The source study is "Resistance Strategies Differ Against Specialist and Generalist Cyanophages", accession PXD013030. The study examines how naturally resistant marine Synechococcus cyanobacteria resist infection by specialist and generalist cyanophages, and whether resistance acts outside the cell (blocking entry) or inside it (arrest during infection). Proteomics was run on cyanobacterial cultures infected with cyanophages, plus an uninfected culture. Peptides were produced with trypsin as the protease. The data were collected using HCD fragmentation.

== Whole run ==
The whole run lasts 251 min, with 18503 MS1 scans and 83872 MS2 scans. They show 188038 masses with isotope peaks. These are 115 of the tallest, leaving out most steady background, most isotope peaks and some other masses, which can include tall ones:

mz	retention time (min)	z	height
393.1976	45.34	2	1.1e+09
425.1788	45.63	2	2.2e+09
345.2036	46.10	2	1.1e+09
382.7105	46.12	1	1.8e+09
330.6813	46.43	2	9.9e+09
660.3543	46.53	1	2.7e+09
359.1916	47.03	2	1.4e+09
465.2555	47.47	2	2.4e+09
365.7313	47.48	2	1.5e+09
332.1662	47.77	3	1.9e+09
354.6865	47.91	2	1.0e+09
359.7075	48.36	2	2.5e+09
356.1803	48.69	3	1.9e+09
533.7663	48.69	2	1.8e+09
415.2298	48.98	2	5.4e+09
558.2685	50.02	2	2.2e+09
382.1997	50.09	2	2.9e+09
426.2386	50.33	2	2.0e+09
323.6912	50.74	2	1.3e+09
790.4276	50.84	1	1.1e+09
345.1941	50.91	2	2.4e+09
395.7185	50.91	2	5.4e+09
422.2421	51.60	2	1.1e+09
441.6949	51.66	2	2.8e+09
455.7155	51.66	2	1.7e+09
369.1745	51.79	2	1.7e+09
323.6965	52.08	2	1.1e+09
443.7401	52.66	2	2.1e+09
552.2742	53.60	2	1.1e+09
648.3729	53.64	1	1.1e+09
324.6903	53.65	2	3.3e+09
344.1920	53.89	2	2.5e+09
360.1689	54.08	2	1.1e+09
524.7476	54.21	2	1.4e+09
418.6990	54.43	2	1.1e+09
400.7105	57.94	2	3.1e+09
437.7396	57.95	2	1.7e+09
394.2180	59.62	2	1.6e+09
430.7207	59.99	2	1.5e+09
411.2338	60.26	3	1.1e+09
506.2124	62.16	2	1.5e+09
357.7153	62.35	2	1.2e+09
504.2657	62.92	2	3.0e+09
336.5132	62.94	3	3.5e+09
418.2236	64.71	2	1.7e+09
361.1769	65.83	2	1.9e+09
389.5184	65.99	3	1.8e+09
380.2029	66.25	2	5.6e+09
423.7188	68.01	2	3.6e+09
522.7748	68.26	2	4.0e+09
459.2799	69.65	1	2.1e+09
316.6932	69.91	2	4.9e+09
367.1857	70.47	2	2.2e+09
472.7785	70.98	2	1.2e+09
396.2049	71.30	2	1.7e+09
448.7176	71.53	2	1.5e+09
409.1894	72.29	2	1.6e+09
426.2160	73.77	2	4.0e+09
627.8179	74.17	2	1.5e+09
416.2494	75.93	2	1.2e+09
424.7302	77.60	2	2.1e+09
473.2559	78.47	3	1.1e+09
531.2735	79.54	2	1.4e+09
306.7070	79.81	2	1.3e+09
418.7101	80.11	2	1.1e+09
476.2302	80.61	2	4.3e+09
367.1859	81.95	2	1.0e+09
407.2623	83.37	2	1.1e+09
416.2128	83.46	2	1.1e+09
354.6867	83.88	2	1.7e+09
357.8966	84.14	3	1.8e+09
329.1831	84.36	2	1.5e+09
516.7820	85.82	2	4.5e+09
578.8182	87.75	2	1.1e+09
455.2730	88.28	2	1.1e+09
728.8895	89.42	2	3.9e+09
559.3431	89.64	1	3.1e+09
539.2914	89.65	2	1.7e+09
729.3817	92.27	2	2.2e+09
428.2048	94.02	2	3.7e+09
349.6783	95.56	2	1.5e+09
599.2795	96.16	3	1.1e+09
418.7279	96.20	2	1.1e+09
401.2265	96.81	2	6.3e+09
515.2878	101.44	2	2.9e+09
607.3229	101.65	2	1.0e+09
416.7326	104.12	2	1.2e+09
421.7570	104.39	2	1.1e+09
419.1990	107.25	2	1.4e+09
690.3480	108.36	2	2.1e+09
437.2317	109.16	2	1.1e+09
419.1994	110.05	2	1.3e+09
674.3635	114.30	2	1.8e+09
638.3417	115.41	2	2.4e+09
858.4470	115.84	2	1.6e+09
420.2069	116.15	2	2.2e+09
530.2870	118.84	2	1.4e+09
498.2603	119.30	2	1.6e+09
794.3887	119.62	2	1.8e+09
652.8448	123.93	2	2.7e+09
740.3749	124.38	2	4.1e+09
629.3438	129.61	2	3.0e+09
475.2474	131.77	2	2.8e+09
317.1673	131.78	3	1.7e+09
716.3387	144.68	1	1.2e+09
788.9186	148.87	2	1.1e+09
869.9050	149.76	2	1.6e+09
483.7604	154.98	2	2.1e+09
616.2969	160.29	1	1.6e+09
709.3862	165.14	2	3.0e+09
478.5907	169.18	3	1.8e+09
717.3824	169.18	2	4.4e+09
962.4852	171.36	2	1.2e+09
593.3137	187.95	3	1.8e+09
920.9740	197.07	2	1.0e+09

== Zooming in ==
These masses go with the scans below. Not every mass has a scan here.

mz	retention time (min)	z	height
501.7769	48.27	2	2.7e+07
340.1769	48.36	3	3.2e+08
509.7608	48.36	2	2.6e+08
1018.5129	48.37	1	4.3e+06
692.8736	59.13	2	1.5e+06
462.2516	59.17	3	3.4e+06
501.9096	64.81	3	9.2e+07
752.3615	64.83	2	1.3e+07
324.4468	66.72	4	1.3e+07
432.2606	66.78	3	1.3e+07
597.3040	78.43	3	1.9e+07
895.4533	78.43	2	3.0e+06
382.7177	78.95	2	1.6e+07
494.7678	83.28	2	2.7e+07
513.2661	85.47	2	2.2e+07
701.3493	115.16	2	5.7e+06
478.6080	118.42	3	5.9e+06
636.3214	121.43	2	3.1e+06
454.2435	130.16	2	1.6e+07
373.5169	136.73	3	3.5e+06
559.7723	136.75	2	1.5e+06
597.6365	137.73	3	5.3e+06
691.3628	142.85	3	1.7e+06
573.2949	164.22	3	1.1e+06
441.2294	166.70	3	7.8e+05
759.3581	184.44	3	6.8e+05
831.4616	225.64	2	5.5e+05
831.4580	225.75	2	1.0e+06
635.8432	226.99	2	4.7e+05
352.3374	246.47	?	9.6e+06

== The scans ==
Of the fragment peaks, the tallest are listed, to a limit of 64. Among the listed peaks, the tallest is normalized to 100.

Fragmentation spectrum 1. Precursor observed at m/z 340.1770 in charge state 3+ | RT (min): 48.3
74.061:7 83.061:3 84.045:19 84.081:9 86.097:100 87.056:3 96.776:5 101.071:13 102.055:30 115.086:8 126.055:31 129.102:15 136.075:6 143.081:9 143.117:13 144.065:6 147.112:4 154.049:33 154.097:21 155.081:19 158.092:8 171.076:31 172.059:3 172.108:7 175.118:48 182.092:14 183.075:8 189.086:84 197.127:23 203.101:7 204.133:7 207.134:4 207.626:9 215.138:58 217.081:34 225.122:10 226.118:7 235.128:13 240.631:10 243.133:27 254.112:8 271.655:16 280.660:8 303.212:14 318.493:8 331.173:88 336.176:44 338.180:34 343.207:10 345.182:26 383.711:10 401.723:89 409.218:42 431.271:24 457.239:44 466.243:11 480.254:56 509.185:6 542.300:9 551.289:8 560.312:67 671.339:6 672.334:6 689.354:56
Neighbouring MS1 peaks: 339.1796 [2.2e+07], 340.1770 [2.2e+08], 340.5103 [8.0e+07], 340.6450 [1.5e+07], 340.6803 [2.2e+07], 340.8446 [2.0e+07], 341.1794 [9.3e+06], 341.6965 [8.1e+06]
Plausible peptides:
1. SELEEQKR (99%)
Assigned peaks:
74.061 7 none
83.061 3 none
84.045 19 E-H2O immonium
84.081 9 K-NH3 immonium
86.097 100 L/I immonium
87.056 3 none
96.776 5 none
101.071 13 Q immonium
102.055 30 E immonium
115.086 8 none
126.055 31 none
129.102 15 none
136.075 6 none
143.081 9 none
143.117 13 none
144.065 6 none
147.112 4 none
154.049 33 none
154.097 21 none
155.081 19 none
158.092 8 y1-NH3
171.076 31 none
172.059 3 none
172.108 7 none
175.118 48 y1
182.092 14 none
183.075 8 none
189.086 84 a2
197.127 23 none
203.101 7 none
204.133 7 none
207.134 4 none
207.626 9 y3-NH3++
215.138 58 int(EL-CO)
217.081 34 b2
225.122 10 int(EL-H2O)
226.118 7 none
235.128 13 none
240.631 10 none
243.133 27 int(EL)
254.112 8 none
271.655 16 y4-H2O++
280.660 8 y4++
303.212 14 y2
318.493 8 none
331.173 88 none
336.176 44 y5-H2O++
338.180 34 none
343.207 10 none
345.182 26 y5++
383.711 10 none
401.723 89 y6++
409.218 42 none
431.271 24 y3
457.239 44 y7-H2O++
466.243 11 y7++
480.254 56 none
509.185 6 none
542.300 9 y4-H2O
551.289 8 none
560.312 67 y4
671.339 6 y5-H2O
672.334 6 y5-NH3
689.354 56 y5

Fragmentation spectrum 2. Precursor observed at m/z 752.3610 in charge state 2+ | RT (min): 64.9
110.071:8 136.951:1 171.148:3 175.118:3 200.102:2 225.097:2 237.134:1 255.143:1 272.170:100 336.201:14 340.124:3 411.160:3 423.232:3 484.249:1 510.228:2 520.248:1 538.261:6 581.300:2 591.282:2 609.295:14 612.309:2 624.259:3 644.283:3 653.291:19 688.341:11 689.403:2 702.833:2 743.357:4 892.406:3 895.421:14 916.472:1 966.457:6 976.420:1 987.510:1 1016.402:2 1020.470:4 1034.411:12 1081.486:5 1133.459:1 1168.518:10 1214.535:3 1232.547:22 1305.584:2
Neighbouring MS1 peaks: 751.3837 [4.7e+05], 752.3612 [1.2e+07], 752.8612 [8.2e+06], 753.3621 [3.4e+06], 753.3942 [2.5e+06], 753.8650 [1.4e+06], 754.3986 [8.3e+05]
Plausible peptides:
1. VVHSDAPGEGAPDPR (99%)
Assigned peaks:
110.071 8 H immonium
136.951 1 none
171.148 3 a2
175.118 3 y1
200.102 2 none
225.097 2 int(HS)
237.134 1 int(VH)
255.143 1 y2-NH3
272.170 100 y2
336.201 14 b3
340.124 3 int(HSD)
411.160 3 int(HSDA)
423.232 3 b4
484.249 1 y4
510.228 2 none
520.248 1 b5-H2O
538.261 6 b5
581.300 2 a6
591.282 2 b6-H2O
609.295 14 b6
612.309 2 y6
624.259 3 none
644.283 3 y13-H2O++
653.291 19 y13++
688.341 11 b7-H2O
689.403 2 none
702.833 2 none
743.357 4 parent-H2O++
892.406 3 b9
895.421 14 y9
916.472 1 none
966.457 6 y10
976.420 1 none
987.510 1 none
1016.402 2 none
1020.470 4 b11
1034.411 12 none
1081.486 5 y11
1133.459 1 none
1168.518 10 y12
1214.535 3 b13-H2O
1232.547 22 b13
1305.584 2 y13

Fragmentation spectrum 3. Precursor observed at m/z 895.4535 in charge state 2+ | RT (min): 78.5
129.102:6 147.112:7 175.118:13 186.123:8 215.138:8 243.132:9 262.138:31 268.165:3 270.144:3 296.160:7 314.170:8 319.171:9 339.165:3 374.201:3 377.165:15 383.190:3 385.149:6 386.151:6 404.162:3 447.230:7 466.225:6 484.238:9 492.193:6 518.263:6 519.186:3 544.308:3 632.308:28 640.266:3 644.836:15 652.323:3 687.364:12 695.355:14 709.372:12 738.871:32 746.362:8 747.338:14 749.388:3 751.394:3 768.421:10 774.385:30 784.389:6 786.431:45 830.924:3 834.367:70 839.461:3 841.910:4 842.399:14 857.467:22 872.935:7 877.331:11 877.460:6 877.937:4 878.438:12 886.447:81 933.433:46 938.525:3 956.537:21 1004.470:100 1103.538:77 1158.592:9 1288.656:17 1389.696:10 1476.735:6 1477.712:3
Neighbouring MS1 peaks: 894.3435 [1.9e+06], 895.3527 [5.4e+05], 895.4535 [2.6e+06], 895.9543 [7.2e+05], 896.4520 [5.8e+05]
Plausible peptides:
1. ELASTK(cam)VAVSDNAQGSR (90%)
Assigned peaks:
129.102 6 none
147.112 7 none
175.118 13 y1
186.123 8 none
215.138 8 a2
243.132 9 b2
262.138 31 none
268.165 3 none
270.144 3 none
296.160 7 b3-H2O
314.170 8 b3
319.171 9 y3
339.165 3 none
374.201 3 int(STK(cam))
377.165 15 none
383.190 3 b4-H2O
385.149 6 none
386.151 6 none
404.162 3 none
447.230 7 y4
466.225 6 none
484.238 9 b5-H2O
492.193 6 none
518.263 6 y5
519.186 3 none
544.308 3 none
632.308 28 y6
640.266 3 none
644.836 15 y12++
652.323 3 none
687.364 12 b6
695.355 14 y13++
709.372 12 none
738.871 32 y14++
746.362 8 none
747.338 14 y7
749.388 3 none
751.394 3 none
768.421 10 b7-H2O
774.385 30 y15++
784.389 6 none
786.431 45 b7
830.924 3 y16++
834.367 70 y8
839.461 3 b8-H2O
841.910 4 none
842.399 14 none
857.467 22 b8
872.935 7 none
877.331 11 none
877.460 6 none
877.937 4 none
878.438 12 none
886.447 81 parent-H2O++
933.433 46 y9
938.525 3 b9-H2O
956.537 21 b9
1004.470 100 y10
1103.538 77 y11
1158.592 9 b11
1288.656 17 y12
1389.696 10 y13
1476.735 6 y14
1477.712 3 none

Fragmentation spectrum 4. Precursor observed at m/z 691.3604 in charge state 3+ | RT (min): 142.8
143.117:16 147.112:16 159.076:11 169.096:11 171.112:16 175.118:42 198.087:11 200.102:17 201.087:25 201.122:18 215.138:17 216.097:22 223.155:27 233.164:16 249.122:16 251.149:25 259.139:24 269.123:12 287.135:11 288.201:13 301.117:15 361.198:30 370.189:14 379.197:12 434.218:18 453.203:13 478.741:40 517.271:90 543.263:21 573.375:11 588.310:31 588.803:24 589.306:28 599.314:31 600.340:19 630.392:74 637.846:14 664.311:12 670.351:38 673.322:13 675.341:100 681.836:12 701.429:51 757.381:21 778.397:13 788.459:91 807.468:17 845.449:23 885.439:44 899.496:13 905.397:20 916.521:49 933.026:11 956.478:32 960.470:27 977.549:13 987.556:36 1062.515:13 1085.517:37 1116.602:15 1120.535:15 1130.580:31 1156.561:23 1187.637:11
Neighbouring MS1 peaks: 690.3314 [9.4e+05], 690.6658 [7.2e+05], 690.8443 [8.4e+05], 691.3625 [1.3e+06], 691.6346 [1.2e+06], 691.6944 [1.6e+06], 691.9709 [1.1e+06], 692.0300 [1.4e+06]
Plausible peptides:
1. REALEASQAEAQSAGTALLR (99%)
Assigned peaks:
143.117 16 none
147.112 16 none
159.076 11 int(AS)
169.096 11 none
171.112 16 none
175.118 42 y1
198.087 11 int(SQ-H2O)
200.102 17 int(QA)
201.087 25 int(EA)
201.122 18 none
215.138 17 none
216.097 22 int(SQ)
223.155 27 none
233.164 16 none
249.122 16 none
251.149 25 none
259.139 24 none
269.123 12 b2-NH3
287.135 11 int(ASQ)
288.201 13 y2
301.117 15 none
361.198 30 none
370.189 14 b7-H2O++
379.197 12 b7++
434.218 18 b8-H2O++
453.203 13 none
478.741 40 b9++
517.271 90 none
543.263 21 b10++
573.375 11 y5
588.310 31 none
588.803 24 none
589.306 28 none
599.314 31 b5
600.340 19 none
630.392 74 y6
637.846 14 none
664.311 12 none
670.351 38 b6
673.322 13 none
675.341 100 none
681.836 12 none
701.429 51 y7
757.381 21 b7
778.397 13 none
788.459 91 y8
807.468 17 none
845.449 23 none
885.439 44 b8
899.496 13 y9-NH3
905.397 20 none
916.521 49 y9
933.026 11 none
956.478 32 b9
960.470 27 none
977.549 13 none
987.556 36 y10
1062.515 13 none
1085.517 37 b10
1116.602 15 y11
1120.535 15 none
1130.580 31 none
1156.561 23 b11
1187.637 11 y12

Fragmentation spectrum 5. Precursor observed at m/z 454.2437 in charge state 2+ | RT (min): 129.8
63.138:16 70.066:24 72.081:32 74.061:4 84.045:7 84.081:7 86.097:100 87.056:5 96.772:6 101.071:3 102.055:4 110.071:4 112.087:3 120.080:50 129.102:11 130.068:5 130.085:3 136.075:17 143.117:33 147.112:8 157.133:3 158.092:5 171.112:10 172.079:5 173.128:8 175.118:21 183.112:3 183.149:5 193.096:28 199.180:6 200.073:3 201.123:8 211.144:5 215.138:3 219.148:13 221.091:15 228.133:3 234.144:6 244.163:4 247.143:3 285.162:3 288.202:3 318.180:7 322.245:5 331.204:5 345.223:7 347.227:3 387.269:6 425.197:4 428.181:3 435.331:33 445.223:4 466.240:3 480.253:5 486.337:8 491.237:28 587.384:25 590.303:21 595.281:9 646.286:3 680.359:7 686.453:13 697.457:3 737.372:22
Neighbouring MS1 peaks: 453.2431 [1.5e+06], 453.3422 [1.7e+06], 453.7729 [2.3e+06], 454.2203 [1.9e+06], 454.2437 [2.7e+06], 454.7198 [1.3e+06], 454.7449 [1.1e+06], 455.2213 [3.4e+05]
Plausible peptides:
1. GLFVC(cam)GVR (98%)
Assigned peaks:
63.138 16 none
70.066 24 none
72.081 32 V immonium
74.061 4 none
84.045 7 none
84.081 7 none
86.097 100 L/I immonium
87.056 5 none
96.772 6 none
101.071 3 none
102.055 4 none
110.071 4 none
112.087 3 R-NH3 immonium
120.080 50 F immonium
129.102 11 none
130.068 5 none
130.085 3 none
136.075 17 none
143.117 33 a2
147.112 8 none
157.133 3 none
158.092 5 y1-NH3
171.112 10 b2
172.079 5 none
173.128 8 none
175.118 21 y1
183.112 3 none
183.149 5 none
193.096 28 none
199.180 6 none
200.073 3 none
201.123 8 none
211.144 5 none
215.138 3 none
219.148 13 int(FV-CO)
221.091 15 none
228.133 3 none
234.144 6 none
244.163 4 none
247.143 3 int(FV)
285.162 3 none
288.202 3 none
318.180 7 b3
322.245 5 none
331.204 5 y3
345.223 7 none
347.227 3 none
387.269 6 none
425.197 4 none
428.181 3 none
435.331 33 none
445.223 4 none
466.240 3 none
480.253 5 none
486.337 8 none
491.237 28 y4
587.384 25 none
590.303 21 y5
595.281 9 none
646.286 3 none
680.359 7 none
686.453 13 none
697.457 3 none
737.372 22 y6

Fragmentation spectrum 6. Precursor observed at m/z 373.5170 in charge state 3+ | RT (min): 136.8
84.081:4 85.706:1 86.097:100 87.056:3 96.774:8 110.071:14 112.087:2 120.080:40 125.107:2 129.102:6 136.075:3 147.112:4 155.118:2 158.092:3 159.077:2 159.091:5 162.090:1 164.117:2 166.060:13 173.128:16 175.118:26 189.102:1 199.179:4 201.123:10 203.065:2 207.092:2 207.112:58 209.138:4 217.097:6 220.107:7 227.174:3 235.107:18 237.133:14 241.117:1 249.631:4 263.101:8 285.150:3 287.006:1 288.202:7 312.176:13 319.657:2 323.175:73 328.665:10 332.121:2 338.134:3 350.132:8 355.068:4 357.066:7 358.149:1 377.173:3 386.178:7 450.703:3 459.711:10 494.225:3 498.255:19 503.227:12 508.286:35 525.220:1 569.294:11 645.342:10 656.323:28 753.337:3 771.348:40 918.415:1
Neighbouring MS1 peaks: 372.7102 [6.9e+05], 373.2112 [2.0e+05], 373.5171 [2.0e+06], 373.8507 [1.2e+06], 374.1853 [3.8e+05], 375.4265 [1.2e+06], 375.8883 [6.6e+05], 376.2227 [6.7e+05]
Plausible peptides:
1. LSFDSAWHR (99%)
Assigned peaks:
84.081 4 none
85.706 1 none
86.097 100 L/I immonium
87.056 3 none
96.774 8 none
110.071 14 H immonium
112.087 2 R-NH3 immonium
120.080 40 F immonium
125.107 2 none
129.102 6 none
136.075 3 none
147.112 4 none
155.118 2 none
158.092 3 y1-NH3
159.077 2 int(SA)
159.091 5 W immonium
162.090 1 none
164.117 2 none
166.060 13 none
173.128 16 a2
175.118 26 y1
189.102 1 none
199.179 4 none
201.123 10 b2
203.065 2 int(DS)
207.092 2 none
207.112 58 int(SF-CO)
209.138 4 none
217.097 6 int(SF-H2O)
220.107 7 none
227.174 3 none
235.107 18 int(SF)
237.133 14 none
241.117 1 y3-NH3++
249.631 4 y3++
263.101 8 int(FD)
285.150 3 y4++
287.006 1 none
288.202 7 none
312.176 13 y2
319.657 2 y5-H2O++
323.175 73 none
328.665 10 y5++
332.121 2 int(SFD-H2O)
338.134 3 none
350.132 8 int(SFD)
355.068 4 none
357.066 7 none
358.149 1 none
377.173 3 y6-H2O++
386.178 7 y6++
450.703 3 y7-H2O++
459.711 10 y7++
494.225 3 y8-H2O++
498.255 19 y3
503.227 12 y8++
508.286 35 none
525.220 1 none
569.294 11 y4
645.342 10 none
656.323 28 y5
753.337 3 y6-H2O
771.348 40 y6
918.415 1 y7

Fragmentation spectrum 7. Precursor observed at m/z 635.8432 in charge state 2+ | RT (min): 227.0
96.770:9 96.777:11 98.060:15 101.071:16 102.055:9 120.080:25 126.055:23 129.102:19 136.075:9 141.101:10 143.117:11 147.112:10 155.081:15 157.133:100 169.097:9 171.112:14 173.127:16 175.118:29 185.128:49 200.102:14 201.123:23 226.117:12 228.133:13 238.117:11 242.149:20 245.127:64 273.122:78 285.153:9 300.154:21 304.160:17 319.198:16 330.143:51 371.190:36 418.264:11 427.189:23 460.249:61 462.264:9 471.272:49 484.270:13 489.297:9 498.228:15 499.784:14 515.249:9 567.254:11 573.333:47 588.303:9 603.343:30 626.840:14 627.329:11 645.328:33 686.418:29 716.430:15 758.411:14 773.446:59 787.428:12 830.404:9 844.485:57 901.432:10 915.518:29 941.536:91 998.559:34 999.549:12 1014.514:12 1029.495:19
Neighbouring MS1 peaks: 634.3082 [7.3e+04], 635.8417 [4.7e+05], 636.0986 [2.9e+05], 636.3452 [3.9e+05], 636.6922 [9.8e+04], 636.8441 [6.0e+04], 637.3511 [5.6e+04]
Plausible peptides:
1. (fo)-PFGPASLLGVER (85%)
2. anything else (15%)
Assigned peaks:
96.770 9 none
96.777 11 none
98.060 15 a1
101.071 16 none
102.055 9 E immonium
120.080 25 F immonium
126.055 23 b1
129.102 19 none
136.075 9 none
141.101 10 int(PA-CO)
143.117 11 int(LG-CO)
147.112 10 none
155.081 15 int(GP)
157.133 100 none
169.097 9 int(PA)
171.112 14 int(LG)
173.127 16 int(SL-CO)
175.118 29 y1
185.128 49 none
200.102 14 none
201.123 23 int(SL)
226.117 12 int(GPA)
228.133 13 none
238.117 11 none
242.149 20 none
245.127 64 a2
273.122 78 b2
285.153 9 none
300.154 21 none
304.160 17 y2
319.198 16 none
330.143 51 b3
371.190 36 none
418.264 11 none
427.189 23 none
460.249 61 y4
462.264 9 y9-H2O++
471.272 49 y9++
484.270 13 none
489.297 9 none
498.228 15 b5
499.784 14 y10++
515.249 9 none
567.254 11 b6-H2O
573.333 47 y5
588.303 9 none
603.343 30 none
626.840 14 parent-H2O++
627.329 11 parent-NH3++
645.328 33 none
686.418 29 y6
716.430 15 none
758.411 14 none
773.446 59 y7
787.428 12 none
830.404 9 none
844.485 57 y8
901.432 10 none
915.518 29 none
941.536 91 y9
998.559 34 y10
999.549 12 none
1014.514 12 none
1029.495 19 none

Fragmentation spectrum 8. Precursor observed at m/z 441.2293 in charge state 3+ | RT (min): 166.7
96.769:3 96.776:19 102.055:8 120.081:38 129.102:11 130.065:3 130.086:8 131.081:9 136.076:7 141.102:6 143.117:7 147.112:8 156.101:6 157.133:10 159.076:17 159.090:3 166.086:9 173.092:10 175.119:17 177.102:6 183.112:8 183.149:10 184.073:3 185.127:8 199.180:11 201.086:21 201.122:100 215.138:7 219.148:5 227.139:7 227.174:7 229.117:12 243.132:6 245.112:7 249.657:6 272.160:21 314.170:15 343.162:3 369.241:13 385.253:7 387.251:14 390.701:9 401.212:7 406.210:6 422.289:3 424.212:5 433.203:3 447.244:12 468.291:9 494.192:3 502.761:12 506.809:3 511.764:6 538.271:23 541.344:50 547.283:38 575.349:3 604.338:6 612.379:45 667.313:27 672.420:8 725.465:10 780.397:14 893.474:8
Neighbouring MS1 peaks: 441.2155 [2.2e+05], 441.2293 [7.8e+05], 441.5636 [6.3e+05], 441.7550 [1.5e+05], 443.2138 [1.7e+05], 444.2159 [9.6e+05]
Plausible peptides:
1. DLAELIEHRPE (99%)
Assigned peaks:
96.769 3 none
96.776 19 none
102.055 8 E immonium
120.081 38 none
129.102 11 none
130.065 3 none
130.086 8 none
131.081 9 none
136.076 7 none
141.102 6 none
143.117 7 none
147.112 8 none
156.101 6 none
157.133 10 none
159.076 17 none
159.090 3 none
166.086 9 none
173.092 10 none
175.119 17 none
177.102 6 none
183.112 8 none
183.149 10 none
184.073 3 none
185.127 8 none
199.180 11 none
201.086 21 none
201.122 100 a2
215.138 7 none
219.148 5 none
227.139 7 none
227.174 7 none
229.117 12 b2
243.132 6 none
245.112 7 y2
249.657 6 none
272.160 21 a3
314.170 15 int(LAE)
343.162 3 none
369.241 13 none
385.253 7 none
387.251 14 none
390.701 9 y6++
401.212 7 y3
406.210 6 none
422.289 3 none
424.212 5 none
433.203 3 none
447.244 12 y7++
468.291 9 none
494.192 3 none
502.761 12 y8-H2O++
506.809 3 none
511.764 6 y8++
538.271 23 y4
541.344 50 none
547.283 38 y9++
575.349 3 none
604.338 6 none
612.379 45 none
667.313 27 y5
672.420 8 none
725.465 10 none
780.397 14 y6
893.474 8 y7

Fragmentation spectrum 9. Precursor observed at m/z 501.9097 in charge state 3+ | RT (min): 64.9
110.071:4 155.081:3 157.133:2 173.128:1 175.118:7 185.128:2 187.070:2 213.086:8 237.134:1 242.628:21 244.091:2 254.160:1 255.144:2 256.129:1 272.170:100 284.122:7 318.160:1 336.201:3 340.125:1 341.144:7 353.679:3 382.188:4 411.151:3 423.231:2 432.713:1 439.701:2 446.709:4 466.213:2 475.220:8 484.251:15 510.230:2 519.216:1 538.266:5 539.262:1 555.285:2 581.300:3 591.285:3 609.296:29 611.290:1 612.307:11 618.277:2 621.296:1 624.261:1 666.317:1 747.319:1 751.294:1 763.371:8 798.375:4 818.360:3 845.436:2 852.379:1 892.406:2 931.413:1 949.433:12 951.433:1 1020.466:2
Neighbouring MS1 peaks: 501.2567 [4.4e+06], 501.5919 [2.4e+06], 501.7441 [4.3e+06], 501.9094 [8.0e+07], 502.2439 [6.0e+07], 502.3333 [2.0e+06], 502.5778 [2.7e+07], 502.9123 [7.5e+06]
Same neutral mass as scan 2, at another charge and at about the same time. The peaks in common include scan 2's b4, b6, b9, b11, y1, y2, y4 and y6.
Plausible peptides:
1. VVHSDAPGEGAPDPR (99%)
Assigned peaks:
110.071 4 H immonium
155.081 3 int(PG)
157.133 2 none
173.128 1 none
175.118 7 y1
185.128 2 none
187.070 2 int(DA)
213.086 8 int(PD)
237.134 1 int(VH)
242.628 21 y4++
244.091 2 int(GEG)
254.160 1 y2-H2O
255.144 2 y2-NH3
256.129 1 none
272.170 100 y2
284.122 7 int(DAP)
318.160 1 none
336.201 3 b3
340.125 1 int(HSD)
341.144 7 int(DAPG)
353.679 3 b7++
382.188 4 b8++
411.151 3 none
423.231 2 b4
432.713 1 none
439.701 2 y9-NH3++
446.709 4 b9++
466.213 2 b10-H2O++
475.220 8 b10++
484.251 15 y4
510.230 2 none
519.216 1 none
538.266 5 none
539.262 1 none
555.285 2 y5
581.300 3 a6
591.285 3 b6-H2O
609.296 29 b6
611.290 1 none
612.307 11 y6
618.277 2 none
621.296 1 none
624.261 1 none
666.317 1 none
747.319 1 none
751.294 1 none
763.371 8 b8
798.375 4 y8
818.360 3 none
845.436 2 none
852.379 1 none
892.406 2 b9
931.413 1 none
949.433 12 b10
951.433 1 none
1020.466 2 b11

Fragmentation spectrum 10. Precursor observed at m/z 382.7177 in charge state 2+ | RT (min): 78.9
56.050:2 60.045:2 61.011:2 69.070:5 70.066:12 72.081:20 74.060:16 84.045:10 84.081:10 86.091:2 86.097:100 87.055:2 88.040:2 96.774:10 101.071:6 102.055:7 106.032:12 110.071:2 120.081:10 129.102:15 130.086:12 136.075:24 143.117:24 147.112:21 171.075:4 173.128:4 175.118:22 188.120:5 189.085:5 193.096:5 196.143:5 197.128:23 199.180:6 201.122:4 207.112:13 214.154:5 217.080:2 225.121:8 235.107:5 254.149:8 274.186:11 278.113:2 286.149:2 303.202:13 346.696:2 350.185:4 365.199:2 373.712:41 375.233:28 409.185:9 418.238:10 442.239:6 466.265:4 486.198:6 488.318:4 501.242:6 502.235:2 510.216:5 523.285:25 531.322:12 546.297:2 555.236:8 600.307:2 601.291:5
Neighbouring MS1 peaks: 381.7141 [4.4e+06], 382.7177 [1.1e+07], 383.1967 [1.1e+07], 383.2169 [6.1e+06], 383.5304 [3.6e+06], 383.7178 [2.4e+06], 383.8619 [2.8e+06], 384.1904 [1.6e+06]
Plausible peptides:
1. QLGYGVK (95%)
Assigned peaks:
56.050 2 none
60.045 2 none
61.011 2 none
69.070 5 none
70.066 12 none
72.081 20 V immonium
74.060 16 none
84.045 10 Q-NH3 immonium
84.081 10 K-NH3 immonium
86.091 2 none
86.097 100 L/I immonium
87.055 2 none
88.040 2 none
96.774 10 none
101.071 6 a1
102.055 7 none
106.032 12 none
110.071 2 none
120.081 10 none
129.102 15 y1-H2O
130.086 12 y1-NH3
136.075 24 Y immonium
143.117 24 none
147.112 21 y1
171.075 4 none
173.128 4 none
175.118 22 none
188.120 5 none
189.085 5 none
193.096 5 none
196.143 5 none
197.128 23 none
199.180 6 none
201.122 4 none
207.112 13 none
214.154 5 a2
217.080 2 none
225.121 8 b2-NH3
235.107 5 none
254.149 8 none
274.186 11 none
278.113 2 int(GYG)
286.149 2 none
303.202 13 y3
346.696 2 none
350.185 4 none
365.199 2 none
373.712 41 parent-H2O++
375.233 28 none
409.185 9 none
418.238 10 none
442.239 6 none
466.265 4 y4
486.198 6 none
488.318 4 none
501.242 6 b5-H2O
502.235 2 b5-NH3
510.216 5 none
523.285 25 y5
531.322 12 none
546.297 2 none
555.236 8 none
600.307 2 b6-H2O
601.291 5 b6-NH3

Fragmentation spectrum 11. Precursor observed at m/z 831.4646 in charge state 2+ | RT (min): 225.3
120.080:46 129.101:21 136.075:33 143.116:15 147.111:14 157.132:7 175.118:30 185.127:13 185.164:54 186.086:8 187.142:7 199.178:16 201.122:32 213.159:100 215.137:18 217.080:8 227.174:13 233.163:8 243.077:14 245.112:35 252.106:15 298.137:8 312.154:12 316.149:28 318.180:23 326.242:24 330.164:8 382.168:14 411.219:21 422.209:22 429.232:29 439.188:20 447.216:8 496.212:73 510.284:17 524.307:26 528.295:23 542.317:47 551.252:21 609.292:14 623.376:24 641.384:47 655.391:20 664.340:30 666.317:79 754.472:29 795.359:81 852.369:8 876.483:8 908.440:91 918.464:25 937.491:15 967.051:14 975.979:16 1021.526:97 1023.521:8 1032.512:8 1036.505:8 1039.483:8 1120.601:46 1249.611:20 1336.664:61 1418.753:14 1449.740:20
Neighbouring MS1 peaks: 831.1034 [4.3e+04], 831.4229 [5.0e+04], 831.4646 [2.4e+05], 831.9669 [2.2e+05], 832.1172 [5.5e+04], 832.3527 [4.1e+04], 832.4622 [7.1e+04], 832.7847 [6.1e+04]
Plausible peptides:
1. VLISEVLIEGIGGHPE (90%)
Assigned peaks:
120.080 46 none
129.101 21 none
136.075 33 none
143.116 15 none
147.111 14 none
157.132 7 none
175.118 30 none
185.127 13 none
185.164 54 a2
186.086 8 none
187.142 7 none
199.178 16 int(LI-CO)
201.122 32 int(IS)
213.159 100 b2
215.137 18 none
217.080 8 int(SE)
227.174 13 int(LI)
233.163 8 none
243.077 14 none
245.112 35 y2
252.106 15 int(GGH)
298.137 8 int(SEV-H2O)
312.154 12 int(ISE-H2O)
316.149 28 int(SEV)
318.180 23 none
326.242 24 b3
330.164 8 int(ISE)
382.168 14 y3
411.219 21 none
422.209 22 none
429.232 29 int(ISEV)
439.188 20 y4
447.216 8 none
496.212 73 y5
510.284 17 none
524.307 26 b5-H2O
528.295 23 none
542.317 47 b5
551.252 21 none
609.292 14 y6
623.376 24 b6-H2O
641.384 47 b6
655.391 20 none
664.340 30 none
666.317 79 y7
754.472 29 b7
795.359 81 y8
852.369 8 none
876.483 8 none
908.440 91 y9
918.464 25 none
937.491 15 none
967.051 14 none
975.979 16 none
1021.526 97 y10
1023.521 8 none
1032.512 8 none
1036.505 8 none
1039.483 8 none
1120.601 46 y11
1249.611 20 none
1336.664 61 y13
1418.753 14 none
1449.740 20 y14

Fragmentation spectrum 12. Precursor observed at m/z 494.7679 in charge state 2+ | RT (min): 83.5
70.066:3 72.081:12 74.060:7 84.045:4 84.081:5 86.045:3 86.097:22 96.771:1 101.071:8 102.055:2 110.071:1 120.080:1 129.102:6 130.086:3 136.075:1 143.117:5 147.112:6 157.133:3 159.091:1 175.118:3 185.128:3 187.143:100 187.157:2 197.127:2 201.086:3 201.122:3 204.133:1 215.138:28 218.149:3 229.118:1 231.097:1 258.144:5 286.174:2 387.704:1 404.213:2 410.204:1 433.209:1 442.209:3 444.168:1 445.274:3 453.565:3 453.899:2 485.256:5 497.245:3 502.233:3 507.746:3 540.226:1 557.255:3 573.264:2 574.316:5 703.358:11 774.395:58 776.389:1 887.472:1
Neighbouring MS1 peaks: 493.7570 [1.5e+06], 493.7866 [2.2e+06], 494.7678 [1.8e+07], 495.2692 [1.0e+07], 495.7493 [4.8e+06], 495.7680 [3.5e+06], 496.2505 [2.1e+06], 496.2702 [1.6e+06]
Plausible peptides:
1. LTAEIENAK (70%)
2. anything else (30%)
Assigned peaks:
70.066 3 none
72.081 12 none
74.060 7 T immonium
84.045 4 E-H2O immonium
84.081 5 K-NH3 immonium
86.045 3 none
86.097 22 L/I immonium
96.771 1 none
101.071 8 none
102.055 2 E immonium
110.071 1 none
120.080 1 none
129.102 6 y1-H2O
130.086 3 y1-NH3
136.075 1 none
143.117 5 none
147.112 6 y1
157.133 3 none
159.091 1 none
175.118 3 none
185.128 3 none
187.143 100 a2
187.157 2 none
197.127 2 b2-H2O
201.086 3 int(AE)
201.122 3 y2-NH3
204.133 1 none
215.138 28 b2
218.149 3 y2
229.118 1 none
231.097 1 none
258.144 5 none
286.174 2 b3
387.704 1 y7++
404.213 2 none
410.204 1 none
433.209 1 none
442.209 3 none
444.168 1 none
445.274 3 none
453.565 3 none
453.899 2 none
485.256 5 none
497.245 3 none
502.233 3 none
507.746 3 none
540.226 1 none
557.255 3 none
573.264 2 none
574.316 5 y5
703.358 11 y6
774.395 58 y7
776.389 1 none
887.472 1 none

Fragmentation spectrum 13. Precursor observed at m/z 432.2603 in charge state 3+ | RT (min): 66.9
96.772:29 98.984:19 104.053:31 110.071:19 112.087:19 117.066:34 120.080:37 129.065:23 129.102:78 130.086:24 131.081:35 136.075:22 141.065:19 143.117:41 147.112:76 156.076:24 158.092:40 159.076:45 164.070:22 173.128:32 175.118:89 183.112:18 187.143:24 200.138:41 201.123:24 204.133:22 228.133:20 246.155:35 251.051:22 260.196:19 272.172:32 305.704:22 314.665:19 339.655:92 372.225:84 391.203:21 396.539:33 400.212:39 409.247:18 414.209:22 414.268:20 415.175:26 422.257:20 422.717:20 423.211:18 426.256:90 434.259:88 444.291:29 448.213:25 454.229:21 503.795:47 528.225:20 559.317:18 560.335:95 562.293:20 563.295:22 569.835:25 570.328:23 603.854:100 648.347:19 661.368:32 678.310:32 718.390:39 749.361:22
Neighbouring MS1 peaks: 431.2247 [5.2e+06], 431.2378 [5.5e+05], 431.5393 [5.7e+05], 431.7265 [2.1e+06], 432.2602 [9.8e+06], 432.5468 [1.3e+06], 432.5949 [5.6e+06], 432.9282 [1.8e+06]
Plausible peptides:
1. ASLRPIAGTRPR (90%)
Assigned peaks:
96.772 29 none
98.984 19 none
104.053 31 none
110.071 19 none
112.087 19 R-NH3 immonium
117.066 34 none
120.080 37 none
129.065 23 none
129.102 78 none
130.086 24 none
131.081 35 a2
136.075 22 none
141.065 19 b2-H2O
143.117 41 none
147.112 76 none
156.076 24 none
158.092 40 y1-NH3
159.076 45 b2
164.070 22 none
173.128 32 none
175.118 89 y1
183.112 18 none
187.143 24 none
200.138 41 none
201.123 24 none
204.133 22 none
228.133 20 none
246.155 35 none
251.051 22 none
260.196 19 none
272.172 32 y2
305.704 22 none
314.665 19 none
339.655 92 none
372.225 84 none
391.203 21 none
396.539 33 none
400.212 39 none
409.247 18 none
414.209 22 none
414.268 20 none
415.175 26 none
422.257 20 none
422.717 20 none
423.211 18 none
426.256 90 parent-H2O+++
434.259 88 b9++
444.291 29 none
448.213 25 none
454.229 21 none
503.795 47 b10-NH3++
528.225 20 none
559.317 18 none
560.335 95 y10-NH3++
562.293 20 none
563.295 22 none
569.835 25 none
570.328 23 none
603.854 100 y11-NH3++
648.347 19 none
661.368 32 none
678.310 32 none
718.390 39 none
749.361 22 none

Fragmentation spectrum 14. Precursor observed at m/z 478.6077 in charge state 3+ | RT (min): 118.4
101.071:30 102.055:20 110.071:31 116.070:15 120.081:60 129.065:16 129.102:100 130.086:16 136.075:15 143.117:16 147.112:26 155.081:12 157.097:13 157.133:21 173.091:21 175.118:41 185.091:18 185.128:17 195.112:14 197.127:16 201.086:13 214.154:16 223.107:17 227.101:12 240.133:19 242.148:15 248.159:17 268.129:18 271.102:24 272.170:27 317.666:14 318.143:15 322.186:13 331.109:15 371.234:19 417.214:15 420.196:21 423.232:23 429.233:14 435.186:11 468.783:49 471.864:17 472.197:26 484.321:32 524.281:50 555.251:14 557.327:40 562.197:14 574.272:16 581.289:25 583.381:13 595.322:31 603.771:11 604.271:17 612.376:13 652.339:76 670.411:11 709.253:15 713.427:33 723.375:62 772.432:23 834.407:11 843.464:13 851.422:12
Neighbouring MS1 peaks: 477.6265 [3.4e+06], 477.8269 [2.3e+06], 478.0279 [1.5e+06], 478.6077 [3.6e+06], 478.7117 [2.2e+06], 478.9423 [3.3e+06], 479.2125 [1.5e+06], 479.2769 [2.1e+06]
Plausible peptides:
1. IKELVQAGATTFR (99%)
Assigned peaks:
101.071 30 Q immonium
102.055 20 E immonium
110.071 31 none
116.070 15 none
120.081 60 F immonium
129.065 16 none
129.102 100 none
130.086 16 none
136.075 15 none
143.117 16 none
147.112 26 none
155.081 12 none
157.097 13 none
157.133 21 none
173.091 21 none
175.118 41 y1
185.091 18 none
185.128 17 none
195.112 14 none
197.127 16 none
201.086 13 none
214.154 16 none
223.107 17 none
227.101 12 none
240.133 19 none
242.148 15 none
248.159 17 none
268.129 18 none
271.102 24 none
272.170 27 none
317.666 14 y6-H2O++
318.143 15 none
322.186 13 y2
331.109 15 none
371.234 19 b3
417.214 15 y8-H2O++
420.196 21 none
423.232 23 y3
429.233 14 none
435.186 11 none
468.783 49 none
471.864 17 none
472.197 26 none
484.321 32 none
524.281 50 y4
555.251 14 none
557.327 40 none
562.197 14 none
574.272 16 none
581.289 25 none
583.381 13 b5
595.322 31 y5
603.771 11 none
604.271 17 none
612.376 13 none
652.339 76 y6
670.411 11 none
709.253 15 none
713.427 33 none
723.375 62 y7
772.432 23 none
834.407 11 y8-NH3
843.464 13 none
851.422 12 y8

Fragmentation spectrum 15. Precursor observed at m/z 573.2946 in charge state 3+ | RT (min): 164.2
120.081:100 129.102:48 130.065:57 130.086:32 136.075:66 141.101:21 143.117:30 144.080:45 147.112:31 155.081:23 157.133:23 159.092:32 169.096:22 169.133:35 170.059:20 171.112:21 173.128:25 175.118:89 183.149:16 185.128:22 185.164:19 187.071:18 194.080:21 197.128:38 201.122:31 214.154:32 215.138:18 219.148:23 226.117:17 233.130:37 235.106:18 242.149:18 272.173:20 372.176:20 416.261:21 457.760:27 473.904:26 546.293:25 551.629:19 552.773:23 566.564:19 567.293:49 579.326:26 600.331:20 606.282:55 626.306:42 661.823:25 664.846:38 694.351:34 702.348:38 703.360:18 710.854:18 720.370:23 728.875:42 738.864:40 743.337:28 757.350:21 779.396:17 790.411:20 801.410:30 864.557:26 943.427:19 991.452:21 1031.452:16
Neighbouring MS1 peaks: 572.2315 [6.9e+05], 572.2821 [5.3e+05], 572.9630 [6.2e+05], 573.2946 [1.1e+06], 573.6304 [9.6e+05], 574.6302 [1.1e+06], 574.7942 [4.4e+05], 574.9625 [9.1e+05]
Plausible peptides:
1. QLGPAFLTFHGAESSR (99%)
Assigned peaks:
120.081 100 F immonium
129.102 48 none
130.065 57 none
130.086 32 none
136.075 66 none
141.101 21 none
143.117 30 none
144.080 45 none
147.112 31 none
155.081 23 none
157.133 23 none
159.092 32 none
169.096 22 none
169.133 35 none
170.059 20 none
171.112 21 none
173.128 25 none
175.118 89 y1
183.149 16 none
185.128 22 none
185.164 19 none
187.071 18 none
194.080 21 none
197.128 38 none
201.122 31 none
214.154 32 a2
215.138 18 none
219.148 23 none
226.117 17 int(GPA)
233.130 37 none
235.106 18 none
242.149 18 b2
272.173 20 none
372.176 20 y7++
416.261 21 none
457.760 27 none
473.904 26 y13+++
546.293 25 none
551.629 19 none
552.773 23 y10++
566.564 19 none
567.293 49 parent-H2O+++
579.326 26 none
600.331 20 none
606.282 55 y6
626.306 42 y11++
661.823 25 y12++
664.846 38 none
694.351 34 none
702.348 38 none
703.360 18 none
710.854 18 none
720.370 23 none
728.875 42 none
738.864 40 y14++
743.337 28 y7
757.350 21 none
779.396 17 none
790.411 20 none
801.410 30 none
864.557 26 none
943.427 19 none
991.452 21 y9
1031.452 16 none

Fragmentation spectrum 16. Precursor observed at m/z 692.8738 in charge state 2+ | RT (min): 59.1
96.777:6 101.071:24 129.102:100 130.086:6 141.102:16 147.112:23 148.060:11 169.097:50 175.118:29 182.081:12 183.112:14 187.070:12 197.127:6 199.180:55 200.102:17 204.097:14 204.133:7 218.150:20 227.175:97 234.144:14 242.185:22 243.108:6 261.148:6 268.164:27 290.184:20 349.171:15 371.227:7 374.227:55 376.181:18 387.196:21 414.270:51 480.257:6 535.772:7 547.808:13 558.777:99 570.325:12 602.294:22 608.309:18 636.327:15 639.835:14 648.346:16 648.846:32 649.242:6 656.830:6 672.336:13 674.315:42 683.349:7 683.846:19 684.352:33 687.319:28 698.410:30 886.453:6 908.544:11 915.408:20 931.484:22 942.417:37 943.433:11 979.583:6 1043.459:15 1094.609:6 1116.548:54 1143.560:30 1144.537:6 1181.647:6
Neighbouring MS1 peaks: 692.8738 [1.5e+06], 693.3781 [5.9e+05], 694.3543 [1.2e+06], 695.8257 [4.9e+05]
Plausible peptides:
1. IKEQAKPIADSNA (99%)
Assigned peaks:
96.777 6 none
101.071 24 Q immonium
129.102 100 none
130.086 6 none
141.102 16 none
147.112 23 none
148.060 11 none
169.097 50 none
175.118 29 none
182.081 12 none
183.112 14 none
187.070 12 y2-NH3
197.127 6 none
199.180 55 none
200.102 17 none
204.097 14 y2
204.133 7 none
218.150 20 none
227.175 97 none
234.144 14 none
242.185 22 b2
243.108 6 none
261.148 6 none
268.164 27 none
290.184 20 none
349.171 15 none
371.227 7 b3
374.227 55 none
376.181 18 none
387.196 21 none
414.270 51 none
480.257 6 none
535.772 7 none
547.808 13 b10++
558.777 99 none
570.325 12 b5
602.294 22 none
608.309 18 none
636.327 15 y12++
639.835 14 b12-NH3++
648.346 16 b12++
648.846 32 none
649.242 6 none
656.830 6 none
672.336 13 none
674.315 42 none
683.349 7 none
683.846 19 none
684.352 33 parent-NH3++
687.319 28 y7
698.410 30 b6
886.453 6 y9
908.544 11 b8
915.408 20 none
931.484 22 none
942.417 37 none
943.433 11 none
979.583 6 b9
1043.459 15 none
1094.609 6 b10
1116.548 54 none
1143.560 30 y11
1144.537 6 none
1181.647 6 b11

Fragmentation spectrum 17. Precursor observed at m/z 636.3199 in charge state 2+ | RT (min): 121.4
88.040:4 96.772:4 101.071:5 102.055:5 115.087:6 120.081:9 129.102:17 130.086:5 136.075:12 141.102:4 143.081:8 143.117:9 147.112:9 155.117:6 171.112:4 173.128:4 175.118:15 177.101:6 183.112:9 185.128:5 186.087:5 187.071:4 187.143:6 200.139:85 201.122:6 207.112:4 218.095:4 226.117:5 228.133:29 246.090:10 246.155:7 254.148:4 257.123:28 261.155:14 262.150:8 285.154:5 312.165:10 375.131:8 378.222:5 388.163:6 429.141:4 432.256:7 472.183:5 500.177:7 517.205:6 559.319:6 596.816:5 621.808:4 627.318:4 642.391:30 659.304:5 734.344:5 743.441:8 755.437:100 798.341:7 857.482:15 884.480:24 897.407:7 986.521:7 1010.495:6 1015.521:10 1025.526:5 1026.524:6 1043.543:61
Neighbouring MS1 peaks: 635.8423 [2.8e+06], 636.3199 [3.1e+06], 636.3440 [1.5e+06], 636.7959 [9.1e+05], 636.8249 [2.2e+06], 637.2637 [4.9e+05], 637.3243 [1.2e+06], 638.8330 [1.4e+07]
Plausible peptides:
1. AANMEPVALEAR (99%)
Assigned peaks:
88.040 4 none
96.772 4 none
101.071 5 none
102.055 5 E immonium
115.087 6 a2
120.081 9 none
129.102 17 none
130.086 5 none
136.075 12 none
141.102 4 none
143.081 8 b2
143.117 9 none
147.112 9 none
155.117 6 none
171.112 4 none
173.128 4 none
175.118 15 y1
177.101 6 none
183.112 9 none
185.128 5 none
186.087 5 none
187.071 4 none
187.143 6 none
200.139 85 none
201.122 6 none
207.112 4 none
218.095 4 none
226.117 5 none
228.133 29 none
246.090 10 none
246.155 7 y2
254.148 4 none
257.123 28 b3
261.155 14 none
262.150 8 none
285.154 5 none
312.165 10 none
375.131 8 int(NME)
378.222 5 y7++
388.163 6 b4
429.141 4 none
432.256 7 none
472.183 5 int(NMEP)
500.177 7 b5-NH3
517.205 6 b5
559.319 6 y5
596.816 5 none
621.808 4 none
627.318 4 parent-H2O++
642.391 30 none
659.304 5 none
734.344 5 none
743.441 8 none
755.437 100 y7
798.341 7 none
857.482 15 none
884.480 24 y8
897.407 7 none
986.521 7 none
1010.495 6 none
1015.521 10 y9
1025.526 5 none
1026.524 6 none
1043.543 61 none

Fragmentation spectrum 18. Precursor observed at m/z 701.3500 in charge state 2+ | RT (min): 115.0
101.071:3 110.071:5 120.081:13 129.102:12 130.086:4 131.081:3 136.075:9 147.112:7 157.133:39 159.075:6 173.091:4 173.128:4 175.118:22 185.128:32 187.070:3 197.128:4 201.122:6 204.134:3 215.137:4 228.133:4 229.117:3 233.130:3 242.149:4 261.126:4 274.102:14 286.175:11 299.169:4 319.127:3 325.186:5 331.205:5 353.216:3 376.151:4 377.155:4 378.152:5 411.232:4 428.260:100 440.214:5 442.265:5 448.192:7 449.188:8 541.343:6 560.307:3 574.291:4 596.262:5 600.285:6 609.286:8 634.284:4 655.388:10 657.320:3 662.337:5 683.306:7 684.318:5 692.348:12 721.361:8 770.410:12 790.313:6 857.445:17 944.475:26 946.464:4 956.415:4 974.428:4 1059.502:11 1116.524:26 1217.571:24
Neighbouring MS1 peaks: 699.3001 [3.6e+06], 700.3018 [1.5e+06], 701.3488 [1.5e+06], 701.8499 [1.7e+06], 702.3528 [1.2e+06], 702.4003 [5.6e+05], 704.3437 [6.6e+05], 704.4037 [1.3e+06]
Plausible peptides:
1. ALTGDSSDNIPGVR (99%)
Assigned peaks:
101.071 3 none
110.071 5 none
120.081 13 none
129.102 12 none
130.086 4 none
131.081 3 int(TG-CO)
136.075 9 none
147.112 7 none
157.133 39 a2
159.075 6 int(TG)
173.091 4 none
173.128 4 none
175.118 22 y1
185.128 32 b2
187.070 3 none
197.128 4 int(LT-H2O)
201.122 6 none
204.134 3 none
215.137 4 int(LT)
228.133 4 int(NI)
229.117 3 none
233.130 3 none
242.149 4 none
261.126 4 none
274.102 14 int(TGD)
286.175 11 b3
299.169 4 none
319.127 3 none
325.186 5 b4-H2O
331.205 5 y3
353.216 3 none
376.151 4 none
377.155 4 none
378.152 5 none
411.232 4 y4-NH3
428.260 100 y4
440.214 5 b5-H2O
442.265 5 none
448.192 7 none
449.188 8 none
541.343 6 y5
560.307 3 none
574.291 4 none
596.262 5 none
600.285 6 y12-H2O++
609.286 8 y12++
634.284 4 none
655.388 10 y6
657.320 3 y13-NH3++
662.337 5 none
683.306 7 none
684.318 5 none
692.348 12 parent-H2O++
721.361 8 none
770.410 12 y7
790.313 6 none
857.445 17 y8
944.475 26 y9
946.464 4 none
956.415 4 none
974.428 4 none
1059.502 11 y10
1116.524 26 y11
1217.571 24 y12

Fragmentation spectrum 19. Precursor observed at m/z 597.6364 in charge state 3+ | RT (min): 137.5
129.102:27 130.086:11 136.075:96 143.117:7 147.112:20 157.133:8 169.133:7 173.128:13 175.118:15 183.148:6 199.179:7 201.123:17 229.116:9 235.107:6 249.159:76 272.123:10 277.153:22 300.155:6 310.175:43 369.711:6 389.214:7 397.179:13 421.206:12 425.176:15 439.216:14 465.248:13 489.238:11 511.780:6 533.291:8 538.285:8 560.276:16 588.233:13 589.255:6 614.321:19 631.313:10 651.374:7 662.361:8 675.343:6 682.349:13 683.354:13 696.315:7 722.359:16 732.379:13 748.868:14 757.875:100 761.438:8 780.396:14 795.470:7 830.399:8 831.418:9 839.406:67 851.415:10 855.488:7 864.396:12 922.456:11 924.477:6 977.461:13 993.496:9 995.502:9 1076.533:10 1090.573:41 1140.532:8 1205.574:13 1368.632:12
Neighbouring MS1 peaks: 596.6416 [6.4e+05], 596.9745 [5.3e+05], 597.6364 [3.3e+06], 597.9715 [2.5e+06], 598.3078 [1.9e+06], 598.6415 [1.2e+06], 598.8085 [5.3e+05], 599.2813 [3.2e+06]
Plausible peptides:
1. IYATDHPDQVLVEYK (99%)
Assigned peaks:
129.102 27 y1-H2O
130.086 11 y1-NH3
136.075 96 Y immonium
143.117 7 none
147.112 20 y1
157.133 8 none
169.133 7 none
173.128 13 none
175.118 15 none
183.148 6 none
199.179 7 none
201.123 17 int(VE-CO)
229.116 9 int(VE)
235.107 6 int(YA)
249.159 76 a2
272.123 10 none
277.153 22 b2
300.155 6 none
310.175 43 y2
369.711 6 none
389.214 7 none
397.179 13 none
421.206 12 y3-H2O
425.176 15 int(ATDH)
439.216 14 y3
465.248 13 none
489.238 11 none
511.780 6 none
533.291 8 none
538.285 8 y4
560.276 16 none
588.233 13 none
589.255 6 none
614.321 19 y10++
631.313 10 none
651.374 7 y5
662.361 8 none
675.343 6 none
682.349 13 none
683.354 13 none
696.315 7 none
722.359 16 y12++
732.379 13 none
748.868 14 y13-H2O++
757.875 100 y13++
761.438 8 none
780.396 14 none
795.470 7 none
830.399 8 y14-H2O++
831.418 9 none
839.406 67 y14++
851.415 10 none
855.488 7 none
864.396 12 none
922.456 11 none
924.477 6 none
977.461 13 none
993.496 9 none
995.502 9 none
1076.533 10 none
1090.573 41 y9
1140.532 8 b10
1205.574 13 none
1368.632 12 none

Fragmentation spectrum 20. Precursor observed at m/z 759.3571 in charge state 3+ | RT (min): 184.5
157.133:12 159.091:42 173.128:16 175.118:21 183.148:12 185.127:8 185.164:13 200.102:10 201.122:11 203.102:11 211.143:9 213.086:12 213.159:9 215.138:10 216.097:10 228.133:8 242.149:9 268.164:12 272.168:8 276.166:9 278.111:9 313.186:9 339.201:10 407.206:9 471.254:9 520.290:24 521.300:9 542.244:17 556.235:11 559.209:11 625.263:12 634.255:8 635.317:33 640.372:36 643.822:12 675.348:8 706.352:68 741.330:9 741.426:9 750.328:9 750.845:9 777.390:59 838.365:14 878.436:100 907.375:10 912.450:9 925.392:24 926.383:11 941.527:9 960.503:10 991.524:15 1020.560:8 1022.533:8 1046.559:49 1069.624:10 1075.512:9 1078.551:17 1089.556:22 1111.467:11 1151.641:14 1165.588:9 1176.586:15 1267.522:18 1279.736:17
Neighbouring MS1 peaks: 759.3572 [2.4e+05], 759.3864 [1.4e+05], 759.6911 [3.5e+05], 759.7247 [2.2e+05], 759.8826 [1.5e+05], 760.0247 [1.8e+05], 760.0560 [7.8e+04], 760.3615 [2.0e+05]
Plausible peptides:
1. ALQDHSADSWSSLTAADLMTR (99%)
Assigned peaks:
157.133 12 a2
159.091 42 W immonium
173.128 16 int(SL-CO)
175.118 21 y1
183.148 12 none
185.127 8 b2
185.164 13 none
200.102 10 none
201.122 11 int(SL)
203.102 11 none
211.143 9 none
213.086 12 none
213.159 9 none
215.138 10 int(LT)
216.097 10 none
228.133 8 none
242.149 9 int(LQ)
268.164 12 none
272.168 8 none
276.166 9 y2
278.111 9 none
313.186 9 b3
339.201 10 none
407.206 9 y3
471.254 9 none
520.290 24 y4
521.300 9 none
542.244 17 none
556.235 11 b10++
559.209 11 none
625.263 12 none
634.255 8 none
635.317 33 y5
640.372 36 none
643.822 12 none
675.348 8 none
706.352 68 y6
741.330 9 b14-H2O++
741.426 9 none
750.328 9 none
750.845 9 none
777.390 59 y7
838.365 14 b8
878.436 100 y8
907.375 10 none
912.450 9 none
925.392 24 b9
926.383 11 none
941.527 9 none
960.503 10 none
991.524 15 y9
1020.560 8 none
1022.533 8 none
1046.559 49 none
1069.624 10 none
1075.512 9 none
1078.551 17 y10
1089.556 22 none
1111.467 11 b10
1151.641 14 none
1165.588 9 y11
1176.586 15 none
1267.522 18 b12-H2O
1279.736 17 none

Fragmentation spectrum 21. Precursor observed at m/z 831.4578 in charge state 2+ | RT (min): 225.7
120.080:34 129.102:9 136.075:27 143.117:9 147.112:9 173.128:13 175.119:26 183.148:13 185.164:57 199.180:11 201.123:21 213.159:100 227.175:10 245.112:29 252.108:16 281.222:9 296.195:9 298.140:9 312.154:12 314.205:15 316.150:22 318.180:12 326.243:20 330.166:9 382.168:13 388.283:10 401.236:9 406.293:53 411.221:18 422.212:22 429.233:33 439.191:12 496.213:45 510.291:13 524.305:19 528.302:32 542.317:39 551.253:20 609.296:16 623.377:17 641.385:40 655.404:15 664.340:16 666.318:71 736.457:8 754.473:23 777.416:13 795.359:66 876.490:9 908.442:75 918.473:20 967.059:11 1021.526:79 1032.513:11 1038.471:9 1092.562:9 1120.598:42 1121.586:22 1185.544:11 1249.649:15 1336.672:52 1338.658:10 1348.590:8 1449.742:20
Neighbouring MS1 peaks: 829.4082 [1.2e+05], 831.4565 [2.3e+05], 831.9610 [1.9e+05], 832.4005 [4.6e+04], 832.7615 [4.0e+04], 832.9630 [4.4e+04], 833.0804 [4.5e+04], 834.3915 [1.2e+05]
The same precursor as scan 11 and at about the same time. Recurring here: scan 11's y6, y7, y8, y9, y10, y11, y13 and y14.
Plausible peptides:
1. VLISEVLIEGIGGHPE (99%)
Assigned peaks:
120.080 34 none
129.102 9 none
136.075 27 none
143.117 9 none
147.112 9 none
173.128 13 int(IS-CO)
175.119 26 none
183.148 13 none
185.164 57 a2
199.180 11 int(LI-CO)
201.123 21 int(IS)
213.159 100 b2
227.175 10 int(LI)
245.112 29 y2
252.108 16 int(GGH)
281.222 9 none
296.195 9 int(LIS-H2O)
298.140 9 int(SEV-H2O)
312.154 12 int(ISE-H2O)
314.205 15 int(LIS)
316.150 22 int(SEV)
318.180 12 none
326.243 20 b3
330.166 9 int(ISE)
382.168 13 y3
388.283 10 none
401.236 9 none
406.293 53 none
411.221 18 none
422.212 22 none
429.233 33 int(ISEV)
439.191 12 y4
496.213 45 y5
510.291 13 none
524.305 19 b5-H2O
528.302 32 none
542.317 39 b5
551.253 20 none
609.296 16 y6
623.377 17 b6-H2O
641.385 40 b6
655.404 15 none
664.340 16 none
666.318 71 y7
736.457 8 b7-H2O
754.473 23 b7
777.416 13 none
795.359 66 y8
876.490 9 none
908.442 75 y9
918.473 20 none
967.059 11 none
1021.526 79 y10
1032.513 11 none
1038.471 9 none
1092.562 9 none
1120.598 42 y11
1121.586 22 none
1185.544 11 none
1249.649 15 none
1336.672 52 y13
1338.658 10 none
1348.590 8 none
1449.742 20 y14

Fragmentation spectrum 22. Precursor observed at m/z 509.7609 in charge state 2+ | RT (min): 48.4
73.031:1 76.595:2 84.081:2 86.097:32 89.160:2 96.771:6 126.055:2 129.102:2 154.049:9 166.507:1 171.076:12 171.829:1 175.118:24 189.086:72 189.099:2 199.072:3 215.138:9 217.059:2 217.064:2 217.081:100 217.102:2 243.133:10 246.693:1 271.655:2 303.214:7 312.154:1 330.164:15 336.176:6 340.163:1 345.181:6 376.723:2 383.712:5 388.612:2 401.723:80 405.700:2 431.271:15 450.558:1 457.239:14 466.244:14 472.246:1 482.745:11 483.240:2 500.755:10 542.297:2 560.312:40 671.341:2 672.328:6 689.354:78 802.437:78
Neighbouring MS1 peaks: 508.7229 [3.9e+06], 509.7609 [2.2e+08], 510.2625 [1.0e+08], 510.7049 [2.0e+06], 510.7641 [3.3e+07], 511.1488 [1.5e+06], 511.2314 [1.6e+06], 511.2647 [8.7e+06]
Same neutral mass as scan 1, in a different charge state and at about the same time. The peaks in common include that scan's y1, y2, y3, y4, y5, y5++, y6++ and y7++.
Plausible peptides:
1. SELEEQKR (99%)
Assigned peaks:
73.031 1 none
76.595 2 none
84.081 2 K-NH3 immonium
86.097 32 L/I immonium
89.160 2 none
96.771 6 none
126.055 2 none
129.102 2 none
154.049 9 none
166.507 1 none
171.076 12 none
171.829 1 none
175.118 24 y1
189.086 72 a2
189.099 2 none
199.072 3 b2-H2O
215.138 9 int(EL-CO)
217.059 2 none
217.064 2 none
217.081 100 b2
217.102 2 none
243.133 10 int(EL)
246.693 1 none
271.655 2 y4-H2O++
303.214 7 y2
312.154 1 b3-H2O
330.164 15 b3
336.176 6 y5-H2O++
340.163 1 none
345.181 6 y5++
376.723 2 none
383.712 5 none
388.612 2 none
401.723 80 y6++
405.700 2 none
431.271 15 y3
450.558 1 none
457.239 14 y7-H2O++
466.244 14 y7++
472.246 1 none
482.745 11 none
483.240 2 none
500.755 10 parent-H2O++
542.297 2 y4-H2O
560.312 40 y4
671.341 2 y5-H2O
672.328 6 y5-NH3
689.354 78 y5
802.437 78 y6

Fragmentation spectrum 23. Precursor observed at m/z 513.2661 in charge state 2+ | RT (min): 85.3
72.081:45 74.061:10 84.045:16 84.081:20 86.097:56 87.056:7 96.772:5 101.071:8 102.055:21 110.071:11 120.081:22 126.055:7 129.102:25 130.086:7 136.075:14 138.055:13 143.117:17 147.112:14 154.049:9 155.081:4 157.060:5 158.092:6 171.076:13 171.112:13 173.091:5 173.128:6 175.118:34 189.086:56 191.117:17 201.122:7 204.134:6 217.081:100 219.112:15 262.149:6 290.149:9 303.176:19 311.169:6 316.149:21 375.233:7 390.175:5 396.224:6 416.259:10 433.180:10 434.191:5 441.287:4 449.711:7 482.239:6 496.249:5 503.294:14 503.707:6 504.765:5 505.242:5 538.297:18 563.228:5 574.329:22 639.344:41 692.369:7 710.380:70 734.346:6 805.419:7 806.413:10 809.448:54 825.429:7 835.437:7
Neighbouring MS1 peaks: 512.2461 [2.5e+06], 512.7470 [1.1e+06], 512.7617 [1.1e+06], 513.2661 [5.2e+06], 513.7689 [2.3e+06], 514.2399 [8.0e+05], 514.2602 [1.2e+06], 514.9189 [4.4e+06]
Plausible peptides:
1. SEVATYTVR (99%)
Assigned peaks:
72.081 45 V immonium
74.061 10 T immonium
84.045 16 E-H2O immonium
84.081 20 none
86.097 56 none
87.056 7 none
96.772 5 none
101.071 8 none
102.055 21 E immonium
110.071 11 none
120.081 22 none
126.055 7 none
129.102 25 none
130.086 7 none
136.075 14 Y immonium
138.055 13 none
143.117 17 int(VA-CO)
147.112 14 none
154.049 9 none
155.081 4 int(AT-H2O)
157.060 5 none
158.092 6 y1-NH3
171.076 13 none
171.112 13 int(VA)
173.091 5 int(AT)
173.128 6 int(TV-CO)
175.118 34 y1
189.086 56 a2
191.117 17 none
201.122 7 int(TV)
204.134 6 none
217.081 100 b2
219.112 15 none
262.149 6 none
290.149 9 none
303.176 19 none
311.169 6 y5-H2O++
316.149 21 b3
375.233 7 y3
390.175 5 none
396.224 6 y7-H2O++
416.259 10 none
433.180 10 none
434.191 5 none
441.287 4 none
449.711 7 none
482.239 6 none
496.249 5 none
503.294 14 none
503.707 6 none
504.765 5 none
505.242 5 none
538.297 18 y4
563.228 5 none
574.329 22 none
639.344 41 y5
692.369 7 y6-H2O
710.380 70 y6
734.346 6 none
805.419 7 none
806.413 10 none
809.448 54 y7
825.429 7 none
835.437 7 none

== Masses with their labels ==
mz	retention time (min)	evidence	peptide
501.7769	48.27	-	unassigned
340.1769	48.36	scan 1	SELEEQKR
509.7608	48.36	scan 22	SELEEQKR
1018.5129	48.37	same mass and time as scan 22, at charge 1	SELEEQKR
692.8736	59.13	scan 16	IKEQAKPIADSNA
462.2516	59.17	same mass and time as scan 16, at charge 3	IKEQAKPIADSNA
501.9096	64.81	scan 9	VVHSDAPGEGAPDPR
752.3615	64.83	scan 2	VVHSDAPGEGAPDPR
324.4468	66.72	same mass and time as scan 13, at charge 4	ASLRPIAGTRPR
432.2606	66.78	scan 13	ASLRPIAGTRPR
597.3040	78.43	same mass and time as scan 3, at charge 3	ELASTK(cam)VAVSDNAQGSR
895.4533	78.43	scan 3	ELASTK(cam)VAVSDNAQGSR
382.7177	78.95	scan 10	QLGYGVK
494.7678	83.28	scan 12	LTAEIENAK (uncertain)
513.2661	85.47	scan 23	SEVATYTVR
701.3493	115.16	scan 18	ALTGDSSDNIPGVR
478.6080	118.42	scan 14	IKELVQAGATTFR
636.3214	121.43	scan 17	AANMEPVALEAR
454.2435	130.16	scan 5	GLFVC(cam)GVR
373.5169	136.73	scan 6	LSFDSAWHR
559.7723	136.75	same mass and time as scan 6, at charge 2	LSFDSAWHR
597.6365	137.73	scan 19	IYATDHPDQVLVEYK
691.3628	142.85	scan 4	REALEASQAEAQSAGTALLR
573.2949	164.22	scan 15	QLGPAFLTFHGAESSR
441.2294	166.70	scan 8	DLAELIEHRPE
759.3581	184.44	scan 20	ALQDHSADSWSSLTAADLMTR
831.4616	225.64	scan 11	VLISEVLIEGIGGHPE
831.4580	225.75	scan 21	VLISEVLIEGIGGHPE
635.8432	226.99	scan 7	(fo)-PFGPASLLGVER
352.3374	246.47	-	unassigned